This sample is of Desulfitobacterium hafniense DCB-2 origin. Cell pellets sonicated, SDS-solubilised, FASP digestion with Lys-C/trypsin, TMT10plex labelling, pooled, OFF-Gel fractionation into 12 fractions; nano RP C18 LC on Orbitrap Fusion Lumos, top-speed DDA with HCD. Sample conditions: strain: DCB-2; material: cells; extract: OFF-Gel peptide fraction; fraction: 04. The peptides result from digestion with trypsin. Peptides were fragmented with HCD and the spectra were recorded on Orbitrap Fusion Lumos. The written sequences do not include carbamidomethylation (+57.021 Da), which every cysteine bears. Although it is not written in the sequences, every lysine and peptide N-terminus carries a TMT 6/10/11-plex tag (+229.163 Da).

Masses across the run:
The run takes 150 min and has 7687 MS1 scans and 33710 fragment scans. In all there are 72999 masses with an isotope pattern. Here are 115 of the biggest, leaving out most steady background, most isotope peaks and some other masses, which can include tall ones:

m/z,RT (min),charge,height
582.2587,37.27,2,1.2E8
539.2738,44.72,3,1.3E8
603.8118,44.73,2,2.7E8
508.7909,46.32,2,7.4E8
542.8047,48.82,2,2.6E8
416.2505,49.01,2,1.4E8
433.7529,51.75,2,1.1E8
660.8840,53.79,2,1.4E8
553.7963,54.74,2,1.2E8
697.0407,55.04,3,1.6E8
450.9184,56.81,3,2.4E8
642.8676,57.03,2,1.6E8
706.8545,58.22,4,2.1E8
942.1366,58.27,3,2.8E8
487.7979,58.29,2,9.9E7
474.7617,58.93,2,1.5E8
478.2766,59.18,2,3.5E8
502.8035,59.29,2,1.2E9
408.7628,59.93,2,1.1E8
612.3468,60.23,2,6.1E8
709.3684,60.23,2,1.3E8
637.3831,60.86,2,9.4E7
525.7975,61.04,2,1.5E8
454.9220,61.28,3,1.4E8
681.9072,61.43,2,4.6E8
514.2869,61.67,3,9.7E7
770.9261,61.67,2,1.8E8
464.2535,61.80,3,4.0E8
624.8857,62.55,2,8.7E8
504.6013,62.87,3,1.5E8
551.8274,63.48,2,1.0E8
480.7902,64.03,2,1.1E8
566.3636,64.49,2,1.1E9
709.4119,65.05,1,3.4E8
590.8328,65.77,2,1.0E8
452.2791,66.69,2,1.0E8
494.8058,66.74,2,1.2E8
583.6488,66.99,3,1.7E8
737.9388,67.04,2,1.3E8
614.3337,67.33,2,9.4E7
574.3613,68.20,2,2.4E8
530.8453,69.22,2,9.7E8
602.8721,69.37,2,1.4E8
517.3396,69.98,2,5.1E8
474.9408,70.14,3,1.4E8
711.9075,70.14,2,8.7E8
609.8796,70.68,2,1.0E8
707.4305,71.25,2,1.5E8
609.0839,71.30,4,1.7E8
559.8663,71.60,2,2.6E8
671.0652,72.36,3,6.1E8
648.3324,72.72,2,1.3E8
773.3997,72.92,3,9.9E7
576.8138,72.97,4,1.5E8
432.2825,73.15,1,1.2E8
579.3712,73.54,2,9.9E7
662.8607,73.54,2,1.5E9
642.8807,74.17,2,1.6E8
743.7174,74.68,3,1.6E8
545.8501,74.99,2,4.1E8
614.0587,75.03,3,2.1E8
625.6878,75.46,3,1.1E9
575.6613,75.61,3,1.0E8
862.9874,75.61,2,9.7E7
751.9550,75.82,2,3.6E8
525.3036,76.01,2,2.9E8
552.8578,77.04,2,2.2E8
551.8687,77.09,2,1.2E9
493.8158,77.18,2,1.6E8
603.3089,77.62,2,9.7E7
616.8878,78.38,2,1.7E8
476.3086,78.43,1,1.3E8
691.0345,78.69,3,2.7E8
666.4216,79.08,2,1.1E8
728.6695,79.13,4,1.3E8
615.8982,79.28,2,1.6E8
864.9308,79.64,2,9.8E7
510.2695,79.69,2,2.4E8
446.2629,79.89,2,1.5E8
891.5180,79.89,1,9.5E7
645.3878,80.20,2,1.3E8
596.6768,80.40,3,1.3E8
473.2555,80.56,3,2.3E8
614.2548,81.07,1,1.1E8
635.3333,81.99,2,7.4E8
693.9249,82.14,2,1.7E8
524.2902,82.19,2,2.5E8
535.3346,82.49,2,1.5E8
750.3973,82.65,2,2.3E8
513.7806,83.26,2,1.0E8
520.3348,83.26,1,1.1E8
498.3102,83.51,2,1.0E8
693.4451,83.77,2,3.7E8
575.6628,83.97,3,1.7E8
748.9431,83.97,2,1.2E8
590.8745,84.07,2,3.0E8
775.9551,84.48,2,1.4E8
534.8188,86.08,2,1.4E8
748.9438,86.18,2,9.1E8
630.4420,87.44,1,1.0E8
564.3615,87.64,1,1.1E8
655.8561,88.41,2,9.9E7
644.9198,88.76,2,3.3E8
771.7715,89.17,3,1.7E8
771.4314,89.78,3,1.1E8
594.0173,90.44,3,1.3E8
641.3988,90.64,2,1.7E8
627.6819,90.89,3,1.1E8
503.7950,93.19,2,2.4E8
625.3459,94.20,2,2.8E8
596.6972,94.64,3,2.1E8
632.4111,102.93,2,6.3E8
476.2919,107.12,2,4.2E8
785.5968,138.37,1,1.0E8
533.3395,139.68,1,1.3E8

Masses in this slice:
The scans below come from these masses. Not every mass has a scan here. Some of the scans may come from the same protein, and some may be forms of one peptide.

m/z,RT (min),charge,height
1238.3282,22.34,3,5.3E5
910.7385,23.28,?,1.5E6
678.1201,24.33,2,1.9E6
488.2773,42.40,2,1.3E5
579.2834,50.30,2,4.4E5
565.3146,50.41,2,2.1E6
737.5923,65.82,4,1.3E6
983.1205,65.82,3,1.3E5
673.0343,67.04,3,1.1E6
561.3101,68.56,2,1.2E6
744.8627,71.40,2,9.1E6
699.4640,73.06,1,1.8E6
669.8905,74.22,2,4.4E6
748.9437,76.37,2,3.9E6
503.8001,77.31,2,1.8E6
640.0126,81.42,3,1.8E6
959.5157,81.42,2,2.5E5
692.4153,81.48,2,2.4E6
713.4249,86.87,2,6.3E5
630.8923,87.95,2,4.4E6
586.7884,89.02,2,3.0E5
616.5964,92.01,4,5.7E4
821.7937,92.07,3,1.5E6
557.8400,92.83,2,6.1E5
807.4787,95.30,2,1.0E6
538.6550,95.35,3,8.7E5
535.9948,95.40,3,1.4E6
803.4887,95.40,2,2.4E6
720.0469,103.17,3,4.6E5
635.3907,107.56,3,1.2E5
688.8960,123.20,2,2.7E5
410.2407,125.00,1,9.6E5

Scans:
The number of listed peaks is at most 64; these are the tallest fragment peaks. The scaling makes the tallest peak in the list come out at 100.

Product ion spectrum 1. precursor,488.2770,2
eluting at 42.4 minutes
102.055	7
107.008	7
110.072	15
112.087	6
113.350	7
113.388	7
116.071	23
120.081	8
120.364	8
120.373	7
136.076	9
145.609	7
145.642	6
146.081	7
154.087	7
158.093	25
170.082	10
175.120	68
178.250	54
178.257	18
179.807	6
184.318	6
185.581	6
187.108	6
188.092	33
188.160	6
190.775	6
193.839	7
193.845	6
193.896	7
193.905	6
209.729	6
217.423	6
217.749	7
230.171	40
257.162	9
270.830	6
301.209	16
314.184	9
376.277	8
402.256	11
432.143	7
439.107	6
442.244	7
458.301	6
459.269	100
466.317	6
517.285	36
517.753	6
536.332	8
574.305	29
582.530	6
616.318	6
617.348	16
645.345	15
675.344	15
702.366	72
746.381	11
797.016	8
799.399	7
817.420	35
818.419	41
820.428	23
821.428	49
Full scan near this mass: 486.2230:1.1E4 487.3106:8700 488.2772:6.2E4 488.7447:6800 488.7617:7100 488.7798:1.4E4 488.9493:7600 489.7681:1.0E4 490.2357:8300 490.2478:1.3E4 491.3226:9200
Best hit: ATDGAGVR (confident, 99%)
Peak annotations:
ion	m/z
y5	459.269
b6	702.366
y1	175.120
tag ion	230.171
b3	517.285
b4	574.305
y1-17	158.093
a5	617.348
b1	301.209
y7	675.344
b5	645.345
b2	402.256
y3-17	314.184
y2-17	257.162
y5-17	442.244
Imm-R-17	112.087

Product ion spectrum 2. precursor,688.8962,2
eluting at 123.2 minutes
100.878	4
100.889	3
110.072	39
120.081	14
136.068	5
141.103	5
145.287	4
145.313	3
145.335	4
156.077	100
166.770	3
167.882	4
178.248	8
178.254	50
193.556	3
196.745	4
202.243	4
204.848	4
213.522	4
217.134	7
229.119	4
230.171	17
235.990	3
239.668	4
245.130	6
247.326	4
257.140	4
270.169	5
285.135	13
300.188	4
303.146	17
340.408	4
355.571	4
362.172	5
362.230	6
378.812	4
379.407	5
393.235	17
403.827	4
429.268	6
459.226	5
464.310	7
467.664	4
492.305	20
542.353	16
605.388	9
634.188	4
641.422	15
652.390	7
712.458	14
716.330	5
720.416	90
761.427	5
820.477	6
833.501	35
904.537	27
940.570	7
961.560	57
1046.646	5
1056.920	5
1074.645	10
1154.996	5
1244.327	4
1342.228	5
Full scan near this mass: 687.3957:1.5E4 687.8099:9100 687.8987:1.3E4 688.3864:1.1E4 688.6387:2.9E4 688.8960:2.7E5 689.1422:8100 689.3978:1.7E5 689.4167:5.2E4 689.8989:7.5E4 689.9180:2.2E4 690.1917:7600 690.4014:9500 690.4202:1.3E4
Best hit: YVLDLAGLFH (confident, 99%)
Peak annotations:
ion	m/z
y1	156.077
b4	720.416
b7	961.560
Imm-H	110.072
b5	833.501
b6	904.537
b2	492.305
b1	393.235
y2	303.146
tag ion	230.171
Imm-F	120.081
y2-18	285.135
b8	1074.645
b3	605.388
a2	464.310
a8	1046.646
internal LD	229.119

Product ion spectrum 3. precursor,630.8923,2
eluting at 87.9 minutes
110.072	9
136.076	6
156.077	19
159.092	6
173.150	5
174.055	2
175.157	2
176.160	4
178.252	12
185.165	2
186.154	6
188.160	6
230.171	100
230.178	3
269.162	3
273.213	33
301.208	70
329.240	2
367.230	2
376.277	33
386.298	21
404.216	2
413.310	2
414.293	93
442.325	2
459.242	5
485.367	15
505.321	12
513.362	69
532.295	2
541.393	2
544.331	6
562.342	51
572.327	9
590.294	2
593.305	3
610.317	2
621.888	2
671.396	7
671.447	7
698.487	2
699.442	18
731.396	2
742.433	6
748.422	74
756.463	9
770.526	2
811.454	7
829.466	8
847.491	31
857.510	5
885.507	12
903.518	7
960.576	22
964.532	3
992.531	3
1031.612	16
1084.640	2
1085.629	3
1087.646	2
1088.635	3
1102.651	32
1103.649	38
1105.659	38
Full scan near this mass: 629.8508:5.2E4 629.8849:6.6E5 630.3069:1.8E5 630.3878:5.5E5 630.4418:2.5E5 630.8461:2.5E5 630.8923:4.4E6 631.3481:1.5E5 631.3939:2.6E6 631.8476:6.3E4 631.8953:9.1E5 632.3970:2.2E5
Best hit: ALVWGEK (confident, 99%)
Peak annotations:
ion	m/z
tag ion	230.171
b2	414.293
y4	748.422
b1	301.208
b3	513.362
y3	562.342
a1	273.213
y1	376.277
y5	847.491
y6	960.576
a2	386.298
b4	699.442
a3	485.367
b6	885.507
y2	505.321
b5	756.463
a4	671.447
y3-18	544.331
Imm-W	159.092
a6	857.510
prec-18^2	621.888
y4-17	731.396

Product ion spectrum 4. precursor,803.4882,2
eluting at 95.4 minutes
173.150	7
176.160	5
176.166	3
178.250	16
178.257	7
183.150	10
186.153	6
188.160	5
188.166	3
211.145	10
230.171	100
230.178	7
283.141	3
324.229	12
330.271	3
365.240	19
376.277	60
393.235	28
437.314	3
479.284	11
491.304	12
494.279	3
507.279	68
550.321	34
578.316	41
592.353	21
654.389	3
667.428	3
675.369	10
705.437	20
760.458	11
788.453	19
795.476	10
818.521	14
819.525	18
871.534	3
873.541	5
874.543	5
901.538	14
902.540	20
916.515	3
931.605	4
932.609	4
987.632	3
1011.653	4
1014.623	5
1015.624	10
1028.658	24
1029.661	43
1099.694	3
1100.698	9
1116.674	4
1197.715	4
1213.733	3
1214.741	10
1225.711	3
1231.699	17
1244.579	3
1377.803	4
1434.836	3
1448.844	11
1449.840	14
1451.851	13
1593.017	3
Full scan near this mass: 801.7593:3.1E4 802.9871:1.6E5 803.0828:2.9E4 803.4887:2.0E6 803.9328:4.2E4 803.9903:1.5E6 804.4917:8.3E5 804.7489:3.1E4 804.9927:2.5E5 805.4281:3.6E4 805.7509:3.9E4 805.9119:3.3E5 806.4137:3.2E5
Best hit: YNAPILLTDK (confident, 99%)
Peak annotations:
ion	m/z
tag ion	230.171
b2	507.279
y1	376.277
b3	578.316
a3	550.321
b1	393.235
y7	1028.658
y3	592.353
y4	705.437
b5	788.453
a1	365.240
b6	901.538
y5	818.521
internal PIL	324.229
y2	491.304
a2	479.284
a5	760.458
internal PI-28	183.150
internal PI	211.145
b4	675.369
a6 isotope	874.543
b7	1014.623
a6	873.541
y6 isotope	932.609
y6	931.605
y9	1213.733
y8	1099.694
internal PILL	437.314
internal NAP	283.141

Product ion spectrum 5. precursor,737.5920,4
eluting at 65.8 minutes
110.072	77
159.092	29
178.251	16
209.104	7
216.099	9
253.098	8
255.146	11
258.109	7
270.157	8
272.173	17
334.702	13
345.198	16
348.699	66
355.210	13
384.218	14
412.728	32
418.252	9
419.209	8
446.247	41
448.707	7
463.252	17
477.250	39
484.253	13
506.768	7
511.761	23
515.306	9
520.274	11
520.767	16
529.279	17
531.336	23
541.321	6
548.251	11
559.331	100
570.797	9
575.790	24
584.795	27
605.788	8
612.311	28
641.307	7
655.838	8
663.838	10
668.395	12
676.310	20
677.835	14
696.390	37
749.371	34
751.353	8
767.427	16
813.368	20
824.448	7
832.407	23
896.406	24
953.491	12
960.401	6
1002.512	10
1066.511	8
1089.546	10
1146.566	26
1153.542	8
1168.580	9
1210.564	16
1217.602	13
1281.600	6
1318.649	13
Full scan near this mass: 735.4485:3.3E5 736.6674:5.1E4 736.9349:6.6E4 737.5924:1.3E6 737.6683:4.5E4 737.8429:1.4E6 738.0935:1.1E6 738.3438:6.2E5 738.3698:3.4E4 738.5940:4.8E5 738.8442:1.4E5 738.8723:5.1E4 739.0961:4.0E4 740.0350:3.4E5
Best hit: DTIHAGESQWMTAGSGIM(diox)HQEM(ox)PR (fairly confident, 90%)
Peak annotations:
ion	m/z
b3	559.331
Imm-H	110.072
b4^2	348.699
b2	446.247
b7^2	477.250
b4	696.390
y6-64	749.371
b6^2	412.728
Imm-W	159.092
y5-64	612.311
b9^2	584.795
b9-18^2	575.790
a3	531.336
b8-18^2	511.761
y6	813.368
y5	676.310
y2	272.173
b5	767.427
b8^2	520.767
b1	345.198
b5^2	384.218
b10^2	677.835
y3-64	355.210
y4-64	484.253
b7	953.491
a4	668.395
y4	548.251
y2-17	255.146
b9	1168.580
a2	418.252
internal SQ	216.099
y3	419.209
b6	824.448
internal QE	258.109
internal HA	209.104
b3-18	541.321

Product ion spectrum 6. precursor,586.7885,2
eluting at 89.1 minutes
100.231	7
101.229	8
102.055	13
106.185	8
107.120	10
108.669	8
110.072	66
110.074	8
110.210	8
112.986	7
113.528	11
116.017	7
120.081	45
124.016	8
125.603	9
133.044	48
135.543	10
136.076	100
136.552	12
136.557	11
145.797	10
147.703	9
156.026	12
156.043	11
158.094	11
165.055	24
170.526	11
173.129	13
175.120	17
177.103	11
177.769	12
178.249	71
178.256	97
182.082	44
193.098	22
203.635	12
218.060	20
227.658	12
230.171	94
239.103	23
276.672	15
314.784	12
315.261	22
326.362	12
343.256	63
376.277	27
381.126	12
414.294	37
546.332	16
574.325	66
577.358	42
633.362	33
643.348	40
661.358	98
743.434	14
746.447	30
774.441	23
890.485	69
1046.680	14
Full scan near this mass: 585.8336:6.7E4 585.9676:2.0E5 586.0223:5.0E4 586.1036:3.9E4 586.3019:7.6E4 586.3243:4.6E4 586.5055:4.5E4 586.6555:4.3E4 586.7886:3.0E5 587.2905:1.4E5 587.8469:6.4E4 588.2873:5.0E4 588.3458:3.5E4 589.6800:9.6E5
Best hit: LACSICGY (confident, 99%)
Peak annotations:
ion	m/z
Imm-Y	136.076
b4	661.358
tag ion	230.171
b3	574.325
b1	343.256
Imm-C(cam)	133.044
y1	182.082
b4-18	643.348
b2	414.294
a4	633.362
a5	746.447
b5	774.441
y2	239.103
a1	315.261
a3	546.332
y3-18	381.126

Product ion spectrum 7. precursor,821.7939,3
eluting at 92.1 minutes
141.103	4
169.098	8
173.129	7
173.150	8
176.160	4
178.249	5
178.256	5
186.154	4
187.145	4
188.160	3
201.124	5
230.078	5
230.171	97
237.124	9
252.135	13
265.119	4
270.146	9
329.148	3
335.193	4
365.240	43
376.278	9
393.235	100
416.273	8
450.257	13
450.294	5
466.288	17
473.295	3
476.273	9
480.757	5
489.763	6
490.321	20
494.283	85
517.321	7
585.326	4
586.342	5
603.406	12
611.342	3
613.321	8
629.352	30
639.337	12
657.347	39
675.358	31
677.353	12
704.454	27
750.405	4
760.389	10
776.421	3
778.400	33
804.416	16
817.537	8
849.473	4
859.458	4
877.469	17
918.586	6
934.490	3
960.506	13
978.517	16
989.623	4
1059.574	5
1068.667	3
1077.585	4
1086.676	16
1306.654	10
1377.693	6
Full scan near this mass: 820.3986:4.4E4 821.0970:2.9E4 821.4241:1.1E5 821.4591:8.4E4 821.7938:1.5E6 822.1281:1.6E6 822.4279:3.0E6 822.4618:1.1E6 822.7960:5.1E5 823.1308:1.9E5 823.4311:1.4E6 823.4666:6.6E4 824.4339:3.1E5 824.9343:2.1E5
Best hit: SVTCTVTVNDAPATITLNK (confident, 99%)
Peak annotations:
ion	m/z
tag ion	230.171
b5	778.400
y4	704.454
y2	490.321
b6	877.469
b7	978.517
y8	1086.676
b7-18	960.506
internal PAT-18	252.135
y3	603.406
b4	677.353
b5-18	760.389
b10	1306.654
internal PAT	270.146
y1	376.278
b2	416.273
y5	817.537
b3	517.321
b11	1377.693
y6	918.586
b8-18	1059.574
a6	849.473
y7	989.623
b6-18	859.458
b8	1077.585
a5	750.405
internal VND	329.148
y2-17	473.295
y8-18	1068.667

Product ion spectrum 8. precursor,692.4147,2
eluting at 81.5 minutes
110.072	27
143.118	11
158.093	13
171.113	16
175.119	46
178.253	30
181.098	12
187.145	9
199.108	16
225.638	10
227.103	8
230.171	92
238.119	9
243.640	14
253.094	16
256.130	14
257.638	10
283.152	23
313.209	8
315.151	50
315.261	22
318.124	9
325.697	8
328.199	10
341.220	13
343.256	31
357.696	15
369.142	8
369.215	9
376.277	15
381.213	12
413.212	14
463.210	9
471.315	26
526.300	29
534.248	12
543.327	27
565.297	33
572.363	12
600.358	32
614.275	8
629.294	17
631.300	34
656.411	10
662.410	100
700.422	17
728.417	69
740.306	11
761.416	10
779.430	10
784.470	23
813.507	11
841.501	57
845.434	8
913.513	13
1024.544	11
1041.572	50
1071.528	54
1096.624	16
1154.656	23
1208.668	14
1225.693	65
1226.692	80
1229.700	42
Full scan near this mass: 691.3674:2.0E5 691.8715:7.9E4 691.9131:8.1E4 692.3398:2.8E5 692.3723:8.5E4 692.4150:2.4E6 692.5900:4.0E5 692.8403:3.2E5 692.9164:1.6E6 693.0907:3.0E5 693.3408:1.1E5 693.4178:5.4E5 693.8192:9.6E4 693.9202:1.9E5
Best hit: LQEQLPTGIR (confident, 99%)
Peak annotations:
ion	m/z
tag ion	230.171
b4	728.417
b5	841.501
y9	1041.572
y1	175.119
b3	600.358
b1	343.256
y5-17	526.300
y5	543.327
b2	471.315
y7	784.470
a1	315.261
a4	700.422
b8	1096.624
internal PTG	256.130
y8	913.513
y1-17	158.093
a3	572.363
a5	813.507
y9-17	1024.544
y3-17	328.199
y6	656.411
internal LPTG	369.215
internal PTG-18	238.119

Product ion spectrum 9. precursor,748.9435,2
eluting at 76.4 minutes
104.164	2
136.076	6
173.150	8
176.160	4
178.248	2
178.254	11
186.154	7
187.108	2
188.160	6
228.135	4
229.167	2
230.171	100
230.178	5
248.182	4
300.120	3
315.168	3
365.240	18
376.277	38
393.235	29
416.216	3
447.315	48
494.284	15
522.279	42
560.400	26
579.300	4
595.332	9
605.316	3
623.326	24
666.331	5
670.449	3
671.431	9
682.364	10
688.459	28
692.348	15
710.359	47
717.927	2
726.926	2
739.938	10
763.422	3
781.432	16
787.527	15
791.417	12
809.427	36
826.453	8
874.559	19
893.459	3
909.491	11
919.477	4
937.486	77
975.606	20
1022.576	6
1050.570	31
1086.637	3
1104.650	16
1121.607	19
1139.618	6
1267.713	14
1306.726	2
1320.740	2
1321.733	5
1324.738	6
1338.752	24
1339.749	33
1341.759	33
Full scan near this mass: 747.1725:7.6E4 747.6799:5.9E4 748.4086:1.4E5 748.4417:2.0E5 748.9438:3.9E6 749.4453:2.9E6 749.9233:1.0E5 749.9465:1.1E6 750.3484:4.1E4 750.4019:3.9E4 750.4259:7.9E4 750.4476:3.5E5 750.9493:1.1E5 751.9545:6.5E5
Best hit: YETSVQIAK (confident, 99%)
Peak annotations:
ion	m/z
tag ion	230.171
b6	937.486
y2	447.315
b4	710.359
b2	522.279
y1	376.277
b5	809.427
b7	1050.570
b1	393.235
y4	688.459
y3	560.400
b3	623.326
y7	975.606
b8	1121.607
y6	874.559
a1	365.240
a5	781.432
y8	1104.650
a2	494.284
y5	787.527
b4-18	692.348
b5-18	791.417
a6	909.491
prec-18^2	739.938
a4	682.364
a3	595.332
y4-17	671.431
Imm-Y	136.076
a7	1022.576
b6-18	919.477
internal VQ	228.135
y4-18	670.449
y8-18	1086.637
b3-18	605.316
internal TSVQ	416.216
internal SVQ	315.168
internal SV	187.108

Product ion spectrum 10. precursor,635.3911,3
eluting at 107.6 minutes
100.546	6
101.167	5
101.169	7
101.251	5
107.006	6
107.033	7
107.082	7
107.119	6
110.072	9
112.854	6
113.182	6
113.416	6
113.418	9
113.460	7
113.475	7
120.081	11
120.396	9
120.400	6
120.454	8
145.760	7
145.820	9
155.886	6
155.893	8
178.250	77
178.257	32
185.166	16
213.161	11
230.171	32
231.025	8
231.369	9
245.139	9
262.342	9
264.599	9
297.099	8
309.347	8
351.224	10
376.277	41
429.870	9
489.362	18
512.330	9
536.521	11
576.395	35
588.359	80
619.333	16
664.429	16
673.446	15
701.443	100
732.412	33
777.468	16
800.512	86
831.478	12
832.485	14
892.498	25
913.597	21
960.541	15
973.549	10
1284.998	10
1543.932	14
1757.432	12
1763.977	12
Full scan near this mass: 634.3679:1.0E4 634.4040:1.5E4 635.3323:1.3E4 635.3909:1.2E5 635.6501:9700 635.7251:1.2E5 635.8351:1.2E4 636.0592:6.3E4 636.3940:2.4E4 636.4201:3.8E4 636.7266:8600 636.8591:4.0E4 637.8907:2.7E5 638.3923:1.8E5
Best hit: LSSAIVLVDNSSLK (confident, 99%)
Peak annotations:
ion	m/z
b5	701.443
b6	800.512
b4	588.359
y1	376.277
y3	576.395
tag ion	230.171
y6	892.498
b7	913.597
y2	489.362
y5	777.468
internal IV-28	185.166
a5	673.446
internal IV	213.161
y7-18	973.549

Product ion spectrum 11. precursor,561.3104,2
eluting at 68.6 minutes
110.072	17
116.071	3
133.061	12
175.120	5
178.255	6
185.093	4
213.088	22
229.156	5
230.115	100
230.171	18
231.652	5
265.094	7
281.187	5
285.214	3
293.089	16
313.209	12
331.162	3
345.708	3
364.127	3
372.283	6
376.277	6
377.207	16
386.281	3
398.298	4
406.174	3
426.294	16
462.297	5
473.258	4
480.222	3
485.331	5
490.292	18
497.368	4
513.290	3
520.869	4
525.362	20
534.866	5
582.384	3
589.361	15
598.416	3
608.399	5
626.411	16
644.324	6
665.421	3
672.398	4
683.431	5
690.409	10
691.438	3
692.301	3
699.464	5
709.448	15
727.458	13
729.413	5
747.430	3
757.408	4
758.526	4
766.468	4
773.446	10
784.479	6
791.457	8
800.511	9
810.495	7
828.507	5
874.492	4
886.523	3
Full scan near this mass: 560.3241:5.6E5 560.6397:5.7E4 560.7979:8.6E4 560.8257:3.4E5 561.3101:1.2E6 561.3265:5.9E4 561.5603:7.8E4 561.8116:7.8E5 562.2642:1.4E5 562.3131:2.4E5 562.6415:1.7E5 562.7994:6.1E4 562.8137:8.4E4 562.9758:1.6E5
Best hit: M(ox)IVTTTPN (confident, 99%)
Peak annotations:
ion	m/z
y2	230.115
y2-17	213.088
b3-64	525.362
b2	490.292
tag ion	230.171
b4-64	626.411
b2-64	426.294
b1	377.207
b3	589.361
b5-64	727.458
y1	133.061
b5-18	773.446
b4	690.409
b5	791.457
a2	462.297
b6-64	828.507
b4-18	672.398
b6-18	874.492
y3	331.162

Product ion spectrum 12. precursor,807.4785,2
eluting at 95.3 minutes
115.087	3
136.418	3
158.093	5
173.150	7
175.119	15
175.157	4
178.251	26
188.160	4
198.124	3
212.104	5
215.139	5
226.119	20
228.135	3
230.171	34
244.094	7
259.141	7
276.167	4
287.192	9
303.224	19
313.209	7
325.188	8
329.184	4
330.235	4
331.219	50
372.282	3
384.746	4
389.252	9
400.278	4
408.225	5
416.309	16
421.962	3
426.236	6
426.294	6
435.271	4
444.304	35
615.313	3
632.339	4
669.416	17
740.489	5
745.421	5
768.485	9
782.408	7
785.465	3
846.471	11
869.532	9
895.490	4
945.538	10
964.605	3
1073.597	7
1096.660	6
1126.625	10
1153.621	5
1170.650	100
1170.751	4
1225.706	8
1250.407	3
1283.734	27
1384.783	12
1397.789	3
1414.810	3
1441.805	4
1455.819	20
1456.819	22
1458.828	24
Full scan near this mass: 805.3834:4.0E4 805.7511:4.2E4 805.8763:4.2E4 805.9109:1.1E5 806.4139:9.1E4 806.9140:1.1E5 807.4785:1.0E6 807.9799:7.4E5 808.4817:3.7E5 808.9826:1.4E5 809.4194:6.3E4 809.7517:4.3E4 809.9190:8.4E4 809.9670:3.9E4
Best hit: TLPQVTLNEITR (confident, 99%)
Peak annotations:
ion	m/z
y10	1170.650
b1	331.219
b2	444.304
tag ion	230.171
y11	1283.734
internal PQ	226.119
a1	303.224
b4	669.416
a2	416.309
y1	175.119
y7	846.471
y8	945.538
b6	869.532
b5	768.485
y3	389.252
b9	1225.706
internal PQV	325.188
internal NE	244.094
y2-17	259.141
y9	1073.597
b2-18	426.294
internal PQVT	426.236
b8	1096.660
y6	745.421
y1-17	158.093
y10-17	1153.621
internal TL	215.139
a5	740.489
y2	276.167
y5	632.339
internal QVT	329.184
y5-17	615.313
b7-18	964.605
internal QV	228.135
internal PQ-28	198.124

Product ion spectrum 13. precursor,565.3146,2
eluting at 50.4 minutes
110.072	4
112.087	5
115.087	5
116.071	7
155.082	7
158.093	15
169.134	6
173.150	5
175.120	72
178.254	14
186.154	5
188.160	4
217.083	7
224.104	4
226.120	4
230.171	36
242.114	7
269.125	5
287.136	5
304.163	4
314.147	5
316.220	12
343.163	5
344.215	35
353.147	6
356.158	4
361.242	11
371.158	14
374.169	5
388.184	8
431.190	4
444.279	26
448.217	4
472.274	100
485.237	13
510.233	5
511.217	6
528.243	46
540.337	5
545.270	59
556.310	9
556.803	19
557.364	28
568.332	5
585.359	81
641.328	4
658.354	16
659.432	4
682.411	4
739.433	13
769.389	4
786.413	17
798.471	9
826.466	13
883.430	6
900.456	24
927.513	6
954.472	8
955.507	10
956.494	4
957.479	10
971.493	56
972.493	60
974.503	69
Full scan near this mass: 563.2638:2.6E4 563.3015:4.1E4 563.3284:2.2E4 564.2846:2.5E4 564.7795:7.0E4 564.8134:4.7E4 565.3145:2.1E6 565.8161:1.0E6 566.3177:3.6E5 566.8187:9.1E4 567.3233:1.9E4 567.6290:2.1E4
Best hit: NQLPGSER (confident, 99%)
Peak annotations:
ion	m/z
b2	472.274
b3	585.359
y1	175.120
y5	545.270
y5-17	528.243
tag ion	230.171
b1	344.215
a3	557.364
a2	444.279
prec-17^2	556.803
y7	786.413
y6	658.354
y1-17	158.093
internal PGSE	371.158
b6	826.466
b5	739.433
a1	316.220
b7	955.507
prec-18^2	556.310
a6	798.471
internal PGS	242.114
internal PG	155.082
internal SE	217.083
a7	927.513
y2-17	287.136
b3-17	568.332
y3-17	374.169
Imm-R-17	112.087
y7-17	769.389
internal PGS-18	224.104
y6-17	641.328
y4-17	431.190
y4	448.217
b4	682.411
y2	304.163

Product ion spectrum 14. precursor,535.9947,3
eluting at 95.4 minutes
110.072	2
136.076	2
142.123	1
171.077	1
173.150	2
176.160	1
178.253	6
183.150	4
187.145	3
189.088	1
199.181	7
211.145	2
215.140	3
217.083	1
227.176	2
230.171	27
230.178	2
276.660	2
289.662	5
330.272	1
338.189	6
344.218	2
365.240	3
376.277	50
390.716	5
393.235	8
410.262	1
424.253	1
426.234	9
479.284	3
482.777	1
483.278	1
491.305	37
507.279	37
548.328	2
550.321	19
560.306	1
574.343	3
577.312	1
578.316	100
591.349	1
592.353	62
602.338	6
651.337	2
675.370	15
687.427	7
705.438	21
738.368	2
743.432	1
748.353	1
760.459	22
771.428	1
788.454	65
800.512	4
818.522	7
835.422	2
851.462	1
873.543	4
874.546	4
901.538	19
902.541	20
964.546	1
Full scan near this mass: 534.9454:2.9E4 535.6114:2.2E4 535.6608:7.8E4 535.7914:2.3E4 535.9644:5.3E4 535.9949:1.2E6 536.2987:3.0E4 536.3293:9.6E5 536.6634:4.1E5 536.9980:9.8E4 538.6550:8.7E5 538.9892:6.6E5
Same neutral mass as scan 4, at another charge and at about the same time. Recurring here: scan 4's b4, b5, b6, y1, y2, y3, y4 and y5.
Best hit: YNAPILLTDK (confident, 99%)
Peak annotations:
ion	m/z
b3	578.316
b5	788.454
y3	592.353
y1	376.277
b2	507.279
y2	491.305
tag ion	230.171
a5	760.459
y4	705.438
b6 isotope	902.541
b6	901.538
a3	550.321
b4	675.370
b1	393.235
y4-18	687.427
y5	818.522
internal IL-28	199.181
internal PI-28	183.150
a6 isotope	874.546
a6	873.543
y5-18	800.512
a2	479.284
a1	365.240
y3-18	574.343
internal LT	215.140
internal LT-28	187.145
internal IL	227.176
internal PI	211.145
y4-18^2	344.218
Imm-Y	136.076
internal TD-28	189.088
internal TD	217.083
b5-17	771.428
b3-18	560.306

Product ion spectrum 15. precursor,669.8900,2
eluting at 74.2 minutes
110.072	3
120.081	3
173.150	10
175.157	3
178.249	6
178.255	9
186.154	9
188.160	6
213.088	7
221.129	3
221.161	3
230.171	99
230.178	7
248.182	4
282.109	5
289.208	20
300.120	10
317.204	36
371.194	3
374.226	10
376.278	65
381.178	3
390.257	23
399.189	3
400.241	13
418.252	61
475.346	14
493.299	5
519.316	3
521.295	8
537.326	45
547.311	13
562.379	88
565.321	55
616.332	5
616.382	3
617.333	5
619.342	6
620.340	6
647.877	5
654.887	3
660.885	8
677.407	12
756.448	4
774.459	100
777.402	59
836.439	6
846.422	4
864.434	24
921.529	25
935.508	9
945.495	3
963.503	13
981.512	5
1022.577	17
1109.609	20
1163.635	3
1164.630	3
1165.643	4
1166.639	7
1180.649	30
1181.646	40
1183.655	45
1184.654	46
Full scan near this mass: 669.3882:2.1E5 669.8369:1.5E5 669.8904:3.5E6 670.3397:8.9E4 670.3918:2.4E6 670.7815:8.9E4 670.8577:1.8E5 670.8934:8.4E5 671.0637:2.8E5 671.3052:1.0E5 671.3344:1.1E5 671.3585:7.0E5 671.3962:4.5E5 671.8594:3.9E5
Best hit: STFPDSVK (confident, 99%)
Peak annotations:
ion	m/z
y5	774.459
tag ion	230.171
y3	562.379
y1	376.278
b2	418.252
b5	777.402
b3	565.321
a3	537.326
b1	317.204
y6	921.529
b6	864.434
a2	390.257
a1	289.208
y7	1022.577
y2	475.346
b7	963.503
b2-18	400.241
b3-18	547.311
y4	677.407
internal PDS	300.120
a7	935.508
prec-18^2	660.885
internal PD	213.088
a6	836.439
internal PDS-18	282.109
y5-18	756.448
b6-18	846.422
b7-18	945.495
internal PDSV	399.189
Imm-F	120.081

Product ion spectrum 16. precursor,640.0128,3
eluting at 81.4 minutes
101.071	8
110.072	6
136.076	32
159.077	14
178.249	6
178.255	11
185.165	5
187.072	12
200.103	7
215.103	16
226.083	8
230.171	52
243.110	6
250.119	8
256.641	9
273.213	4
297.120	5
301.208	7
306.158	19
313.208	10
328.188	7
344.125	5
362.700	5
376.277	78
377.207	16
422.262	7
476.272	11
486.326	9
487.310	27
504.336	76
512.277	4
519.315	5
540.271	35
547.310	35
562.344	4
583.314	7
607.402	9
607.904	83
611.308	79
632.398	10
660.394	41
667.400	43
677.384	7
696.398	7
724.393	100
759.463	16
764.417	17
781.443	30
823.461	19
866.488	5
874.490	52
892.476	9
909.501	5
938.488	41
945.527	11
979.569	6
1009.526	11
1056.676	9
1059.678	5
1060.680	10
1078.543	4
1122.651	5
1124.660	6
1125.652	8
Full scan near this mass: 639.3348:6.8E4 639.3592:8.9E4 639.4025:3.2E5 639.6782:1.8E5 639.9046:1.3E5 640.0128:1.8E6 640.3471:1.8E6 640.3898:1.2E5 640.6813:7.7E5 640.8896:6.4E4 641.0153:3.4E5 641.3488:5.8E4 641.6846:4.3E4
Best hit: M(ox)YALVDAQNYQK (confident, 99%)
Peak annotations:
ion	m/z
b4	724.393
b3	611.308
y1	376.277
y2	504.336
tag ion	230.171
b6-64	874.490
y3	667.400
b4-64	660.394
b6	938.488
b2	540.271
b3-64	547.310
Imm-Y	136.076
y4	781.443
y2-17	487.310
b5	823.461
y4-17	764.417
internal VD	215.103
b1	377.207
b5-64	759.463
internal DA-28	159.077
internal DA	187.072
b7-64	945.527
b7	1009.526
b2-64	476.272
y5-17	892.476
y2-18	486.326
Imm-Q	101.071
internal AQ	200.103
a4	696.398
internal LVD	328.188
a3	583.314
internal QN	243.110
y5	909.501
y7-17	1078.543
a2	512.277

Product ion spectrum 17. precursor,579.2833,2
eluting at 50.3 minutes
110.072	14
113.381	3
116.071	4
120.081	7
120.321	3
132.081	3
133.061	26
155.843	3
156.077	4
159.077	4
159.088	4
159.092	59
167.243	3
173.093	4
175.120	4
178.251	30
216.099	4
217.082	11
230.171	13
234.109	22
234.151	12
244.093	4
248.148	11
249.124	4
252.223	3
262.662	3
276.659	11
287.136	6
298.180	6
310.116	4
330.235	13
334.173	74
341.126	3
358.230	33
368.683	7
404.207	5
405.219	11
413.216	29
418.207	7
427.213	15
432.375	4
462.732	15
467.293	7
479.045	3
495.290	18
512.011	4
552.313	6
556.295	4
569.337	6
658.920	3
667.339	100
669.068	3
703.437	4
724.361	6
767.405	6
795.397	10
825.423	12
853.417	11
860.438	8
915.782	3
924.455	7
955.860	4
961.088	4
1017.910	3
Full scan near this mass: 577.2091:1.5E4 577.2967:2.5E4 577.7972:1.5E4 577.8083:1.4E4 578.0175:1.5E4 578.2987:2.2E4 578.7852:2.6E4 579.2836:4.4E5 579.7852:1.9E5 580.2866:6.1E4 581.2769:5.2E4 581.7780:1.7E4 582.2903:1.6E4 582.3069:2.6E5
Best hit: QHGDWATN (confident, 99%)
Peak annotations:
ion	m/z
b4	667.339
b4^2	334.173
Imm-W	159.092
b1	358.230
y1	133.061
y2	234.109
b2	495.290
b5^2	427.213
b6^2	462.732
Imm-H	110.072
tag ion	230.171
a1	330.235
a5	825.423
y2-17	217.082
b5	853.417
b5-18^2	418.207
b6	924.455
a2	467.293
y3-18	287.136
b3	552.313
internal AT	173.093
internal HGD	310.116
y2-18	216.099

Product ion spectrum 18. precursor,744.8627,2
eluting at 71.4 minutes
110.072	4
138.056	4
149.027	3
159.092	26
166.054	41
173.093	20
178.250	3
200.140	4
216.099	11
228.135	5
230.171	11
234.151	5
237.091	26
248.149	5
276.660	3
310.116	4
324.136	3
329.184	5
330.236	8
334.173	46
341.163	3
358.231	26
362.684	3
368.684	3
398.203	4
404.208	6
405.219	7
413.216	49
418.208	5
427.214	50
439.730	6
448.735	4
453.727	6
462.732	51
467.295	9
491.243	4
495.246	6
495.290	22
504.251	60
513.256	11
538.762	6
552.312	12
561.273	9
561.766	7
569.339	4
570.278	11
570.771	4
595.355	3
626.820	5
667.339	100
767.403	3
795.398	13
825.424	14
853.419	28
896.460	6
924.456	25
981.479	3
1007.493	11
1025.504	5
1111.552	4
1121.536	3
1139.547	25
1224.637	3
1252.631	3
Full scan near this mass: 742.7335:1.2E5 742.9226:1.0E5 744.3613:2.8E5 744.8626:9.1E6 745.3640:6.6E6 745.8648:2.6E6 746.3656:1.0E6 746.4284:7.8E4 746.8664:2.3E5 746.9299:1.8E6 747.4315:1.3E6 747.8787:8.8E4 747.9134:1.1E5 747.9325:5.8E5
Compared with scan 17, the neutral mass is about 331.16 Da heavier. The peaks in common include scan 17's b1, b2, b3, b4, b5, b5^2, b6 and b6^2.
Best hit: QHGDWATNLAM(ox) (confident, 99%)
Peak annotations:
ion	m/z
b4	667.339
b7-18^2	504.251
b6^2	462.732
b5^2	427.214
y1	166.054
b5	853.419
Imm-W	159.092
y2	237.091
b1	358.231
b6	924.456
b8	1139.547
b2	495.290
y2-64	173.093
a5	825.424
b3	552.312
tag ion	230.171
b8^2	570.278
b7-18	1007.493
b7^2	513.256
internal TN	216.099
b8-18^2	561.273
a2	467.295
a1	330.236
b8-17^2	561.766
a6	896.460
b6-18^2	453.727
b5-18^2	418.208
b7	1025.504
internal NL	228.135
internal TNL	329.184
b9^2	626.820
Imm-H	110.072
internal HGD	310.116
internal NL-28	200.140
a8	1111.552
b8-18	1121.536
a9	1224.637
b9	1252.631

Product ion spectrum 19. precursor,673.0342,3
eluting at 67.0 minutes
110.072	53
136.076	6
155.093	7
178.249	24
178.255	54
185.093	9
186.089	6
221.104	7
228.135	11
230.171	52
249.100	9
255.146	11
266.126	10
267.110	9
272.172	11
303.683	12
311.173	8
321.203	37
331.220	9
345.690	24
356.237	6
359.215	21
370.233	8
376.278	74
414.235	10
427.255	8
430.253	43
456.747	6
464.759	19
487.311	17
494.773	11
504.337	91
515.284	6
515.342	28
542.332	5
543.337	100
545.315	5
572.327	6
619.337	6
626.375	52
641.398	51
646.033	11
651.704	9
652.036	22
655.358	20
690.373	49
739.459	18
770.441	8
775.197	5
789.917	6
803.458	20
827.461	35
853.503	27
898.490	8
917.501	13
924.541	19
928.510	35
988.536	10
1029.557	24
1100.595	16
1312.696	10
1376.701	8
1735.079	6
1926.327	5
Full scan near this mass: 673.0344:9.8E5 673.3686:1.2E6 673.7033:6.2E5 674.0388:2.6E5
Best hit: EAIM(ox)LNATTGEHQK (confident, 99%)
Peak annotations:
ion	m/z
b3	543.337
y2	504.337
y1	376.278
Imm-H	110.072
tag ion	230.171
b4-64	626.375
y3	641.398
b4	690.373
b2	430.253
y3^2	321.203
y6	928.510
y5	827.461
a3	515.342
b6-64	853.503
y7	1029.557
b1	359.215
y10-18^2	655.358
b5	803.458
b7-64	924.541
y6^2	464.759
b5-64	739.459
y2-17	487.311
y8	1100.595
b6	917.501
internal LN	228.135
y5^2	414.235
b11-64	1312.696
internal HQ	266.126
b7	988.536
a1	331.220
prec-64^3	651.704
internal EH-18	249.100
internal EH	267.110
y4	770.441
b11	1376.701
y7^2	515.284
internal NA	186.089

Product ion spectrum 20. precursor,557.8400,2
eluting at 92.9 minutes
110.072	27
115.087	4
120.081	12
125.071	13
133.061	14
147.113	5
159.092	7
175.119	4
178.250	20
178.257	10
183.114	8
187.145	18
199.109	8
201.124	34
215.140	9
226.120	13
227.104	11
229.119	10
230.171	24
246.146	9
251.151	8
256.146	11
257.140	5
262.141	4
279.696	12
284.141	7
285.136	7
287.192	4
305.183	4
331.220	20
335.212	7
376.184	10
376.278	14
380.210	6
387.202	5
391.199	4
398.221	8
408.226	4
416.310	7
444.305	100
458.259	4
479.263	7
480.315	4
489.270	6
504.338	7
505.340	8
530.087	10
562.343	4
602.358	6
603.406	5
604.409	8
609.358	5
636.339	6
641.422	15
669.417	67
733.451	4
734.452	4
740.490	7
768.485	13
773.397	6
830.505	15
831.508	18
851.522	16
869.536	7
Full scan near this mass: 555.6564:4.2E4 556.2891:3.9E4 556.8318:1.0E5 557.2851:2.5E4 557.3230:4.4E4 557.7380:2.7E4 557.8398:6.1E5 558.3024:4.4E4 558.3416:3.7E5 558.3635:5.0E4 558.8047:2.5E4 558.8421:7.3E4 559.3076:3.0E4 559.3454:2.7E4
Compared with scan 12, the neutral mass is about 499.28 Da lighter. Shared peaks include scan 12's b1, b2, b4, b5 and b6. Shifted by that mass: that scan's y5 to 133.061 (y1 here), y6 to 246.146 (y2 here).
Best hit: TLPQVTLN (confident, 99%)
Peak annotations:
ion	m/z
b2	444.305
b4	669.417
tag ion	230.171
b1	331.220
b6-18	851.522
a4	641.422
y1	133.061
b5	768.485
y2-17	229.119
y2	246.146
b6	869.536
a2	416.310
a5	740.490

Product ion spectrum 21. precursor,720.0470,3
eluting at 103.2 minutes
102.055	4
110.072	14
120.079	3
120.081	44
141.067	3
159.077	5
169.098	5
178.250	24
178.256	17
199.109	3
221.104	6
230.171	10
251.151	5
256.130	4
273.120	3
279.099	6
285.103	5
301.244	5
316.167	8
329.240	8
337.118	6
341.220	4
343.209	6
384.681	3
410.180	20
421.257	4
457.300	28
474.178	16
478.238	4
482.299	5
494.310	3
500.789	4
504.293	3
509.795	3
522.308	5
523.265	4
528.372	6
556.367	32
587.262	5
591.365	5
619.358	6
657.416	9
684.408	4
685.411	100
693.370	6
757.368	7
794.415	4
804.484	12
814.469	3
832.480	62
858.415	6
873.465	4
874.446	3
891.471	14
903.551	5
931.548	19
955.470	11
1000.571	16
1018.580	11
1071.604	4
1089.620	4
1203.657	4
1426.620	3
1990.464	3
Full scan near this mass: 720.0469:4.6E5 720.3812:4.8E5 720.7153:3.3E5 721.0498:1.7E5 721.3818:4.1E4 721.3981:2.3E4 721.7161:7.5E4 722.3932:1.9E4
Best hit: VQVEFVSANPTGLLHM(ox)GN (confident, 98%)
Peak annotations:
ion	m/z
b4	685.411
b5	832.480
Imm-F	120.081
b3	556.367
b2	457.300
y4-64	410.180
b6	931.548
y4	474.178
b7-18	1000.571
y9-64	891.471
Imm-H	110.072
a5	804.484
y9	955.470
b7	1018.580
tag ion	230.171
a4	657.416
b1	329.240
y7	757.368
internal PTGLLH	619.358
y8	858.415
y7-64	693.370
y3	337.118
a3	528.372
internal LH	251.151
y5	587.262
internal HM(ox)	285.103
internal SA	159.077
a6	903.551
a1	301.244
internal PTGLL	482.299
y9^2	478.238
y8-64	794.415
internal GLLH	421.257
b8	1089.620
internal PTG	256.130
Imm-E	102.055
b8-18	1071.604
b9	1203.657
y5-64	523.265
y3-64	273.120
b5-18	814.469
internal SA-18	141.067
internal PT	199.109

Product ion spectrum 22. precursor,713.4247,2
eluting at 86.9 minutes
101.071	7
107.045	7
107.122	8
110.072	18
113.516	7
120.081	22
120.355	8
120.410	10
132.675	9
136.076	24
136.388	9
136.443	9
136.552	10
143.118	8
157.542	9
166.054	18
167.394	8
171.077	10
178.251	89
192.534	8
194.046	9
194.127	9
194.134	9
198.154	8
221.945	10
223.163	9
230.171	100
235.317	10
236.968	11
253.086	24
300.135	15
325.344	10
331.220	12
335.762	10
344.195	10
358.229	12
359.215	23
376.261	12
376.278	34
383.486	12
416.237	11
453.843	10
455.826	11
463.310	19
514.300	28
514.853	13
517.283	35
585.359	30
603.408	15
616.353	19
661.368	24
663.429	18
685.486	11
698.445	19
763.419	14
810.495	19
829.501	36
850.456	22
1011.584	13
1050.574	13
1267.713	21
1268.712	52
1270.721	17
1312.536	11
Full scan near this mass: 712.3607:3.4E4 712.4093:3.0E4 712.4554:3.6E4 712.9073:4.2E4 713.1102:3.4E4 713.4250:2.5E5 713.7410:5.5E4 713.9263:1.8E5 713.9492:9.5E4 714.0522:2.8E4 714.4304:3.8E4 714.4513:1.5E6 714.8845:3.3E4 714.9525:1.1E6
Best hit: EGTVFSISK (confident, 99%)
Peak annotations:
ion	m/z
tag ion	230.171
b3	517.283
y1	376.278
b1	359.215
b6	850.456
Imm-F	120.081
b4	616.353
y2	463.310
y5	810.495
y4	663.429
b5	763.419
b8	1050.574
a1	331.220
b2	416.237

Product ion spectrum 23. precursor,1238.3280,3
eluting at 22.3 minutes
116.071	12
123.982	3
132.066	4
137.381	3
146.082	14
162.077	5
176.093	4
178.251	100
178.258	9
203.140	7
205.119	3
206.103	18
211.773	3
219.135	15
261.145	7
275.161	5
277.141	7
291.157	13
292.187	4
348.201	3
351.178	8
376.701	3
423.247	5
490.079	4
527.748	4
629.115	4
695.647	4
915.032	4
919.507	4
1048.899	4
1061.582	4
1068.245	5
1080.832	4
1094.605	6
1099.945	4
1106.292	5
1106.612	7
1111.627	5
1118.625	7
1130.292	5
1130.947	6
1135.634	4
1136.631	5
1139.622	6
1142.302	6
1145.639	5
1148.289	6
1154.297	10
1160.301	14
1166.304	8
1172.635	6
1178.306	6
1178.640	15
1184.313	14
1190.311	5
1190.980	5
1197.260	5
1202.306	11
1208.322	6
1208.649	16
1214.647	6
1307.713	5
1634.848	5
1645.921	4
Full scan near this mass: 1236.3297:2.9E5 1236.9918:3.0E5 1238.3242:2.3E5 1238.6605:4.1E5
Best hit: none found

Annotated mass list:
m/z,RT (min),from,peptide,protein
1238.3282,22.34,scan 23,unassigned,-
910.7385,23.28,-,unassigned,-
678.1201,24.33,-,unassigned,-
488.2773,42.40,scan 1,ATDGAGVR,Pirin domain protein (B8FT20)
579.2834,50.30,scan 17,QHGDWATN,argS
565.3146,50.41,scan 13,NQLPGSER,Ig domain protein group 2 domain protein (B8FWI0)
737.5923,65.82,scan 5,DTIHAGESQWMTAGSGIM(diox)HQEM(ox)PR,Pirin domain protein (B8FT20)
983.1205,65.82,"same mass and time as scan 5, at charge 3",DTIHAGESQWMTAGSGIM(diox)HQEM(ox)PR,Pirin domain protein (B8FT20)
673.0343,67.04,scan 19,EAIM(ox)LNATTGEHQK,Uncharacterized protein (B8FYG5)
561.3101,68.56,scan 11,M(ox)IVTTTPN,Dhaf_3855
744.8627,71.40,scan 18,QHGDWATNLAM(ox),argS
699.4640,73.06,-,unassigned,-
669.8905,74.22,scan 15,STFPDSVK,Ig domain protein group 2 domain protein (B8FWI0)
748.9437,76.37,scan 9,YETSVQIAK,Ig domain protein group 2 domain protein (B8FWI0)
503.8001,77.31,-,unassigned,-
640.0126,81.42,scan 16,M(ox)YALVDAQNYQK,Uncharacterized protein (B8FYG5)
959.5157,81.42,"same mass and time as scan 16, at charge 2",M(ox)YALVDAQNYQK,Uncharacterized protein (B8FYG5)
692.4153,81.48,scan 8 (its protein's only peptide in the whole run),LQEQLPTGIR,"Radical sam protein, putative (B8FUS5) (rests on one peptide)"
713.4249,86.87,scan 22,EGTVFSISK,ATPase AAA-type core domain-containing protein (B8FXS6)
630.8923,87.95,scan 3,ALVWGEK,Rubredoxin-type Fe(Cys)4 protein (B8FSQ6)
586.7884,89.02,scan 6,LACSICGY,Rubredoxin-type Fe(Cys)4 protein (B8FSQ6)
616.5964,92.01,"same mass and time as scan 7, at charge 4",SVTCTVTVNDAPATITLNK,Ig domain protein group 2 domain protein (B8FWI0)
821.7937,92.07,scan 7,SVTCTVTVNDAPATITLNK,Ig domain protein group 2 domain protein (B8FWI0)
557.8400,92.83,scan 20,TLPQVTLN,Ig domain protein group 2 domain protein (B8FWI0)
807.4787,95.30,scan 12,TLPQVTLNEITR,Ig domain protein group 2 domain protein (B8FWI0)
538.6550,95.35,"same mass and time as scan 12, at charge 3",TLPQVTLNEITR,Ig domain protein group 2 domain protein (B8FWI0)
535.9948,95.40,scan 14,YNAPILLTDK,Ig domain protein group 2 domain protein (B8FWI0)
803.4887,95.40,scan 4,YNAPILLTDK,Ig domain protein group 2 domain protein (B8FWI0)
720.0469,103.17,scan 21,VQVEFVSANPTGLLHM(ox)GN,argS
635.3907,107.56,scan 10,LSSAIVLVDNSSLK,Ig domain protein group 2 domain protein (B8FWI0)
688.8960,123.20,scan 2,YVLDLAGLFH,argS
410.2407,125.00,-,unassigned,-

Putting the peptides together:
- Scans 1 and 5: 2 peptides of Pirin domain protein (Dhaf_4026, B8FT20). These scans cover residues 15-22 and 85-108 of its 278 residues.
- Scans 2, 17, 18 and 21: 4 peptides of Arginine--tRNA ligase (argS, B8FZ89). These scans cover residues 45-55, 128-145 and 507-516 of its 561 residues.
- Scans 3 and 6: 2 peptides of Rubredoxin-type Fe(Cys)4 protein (Dhaf_2234, B8FSQ6). These scans cover residues 4-11 and 155-161 of its 221 residues.
- Scans 4, 7, 9, 10, 12, 13, 14, 15 and 20: 8 peptides of Ig domain protein group 2 domain protein (Dhaf_4476, B8FWI0). These scans cover residues 181-199, 286-294, 325-346, 433-440, 466-473 and 520-533 of its 570 residues.
- Scans 16 and 19: 2 peptides of Uncharacterized protein (Dhaf_0992, B8FYG5). These scans cover residues 266-279 and 421-432 of its 533 residues.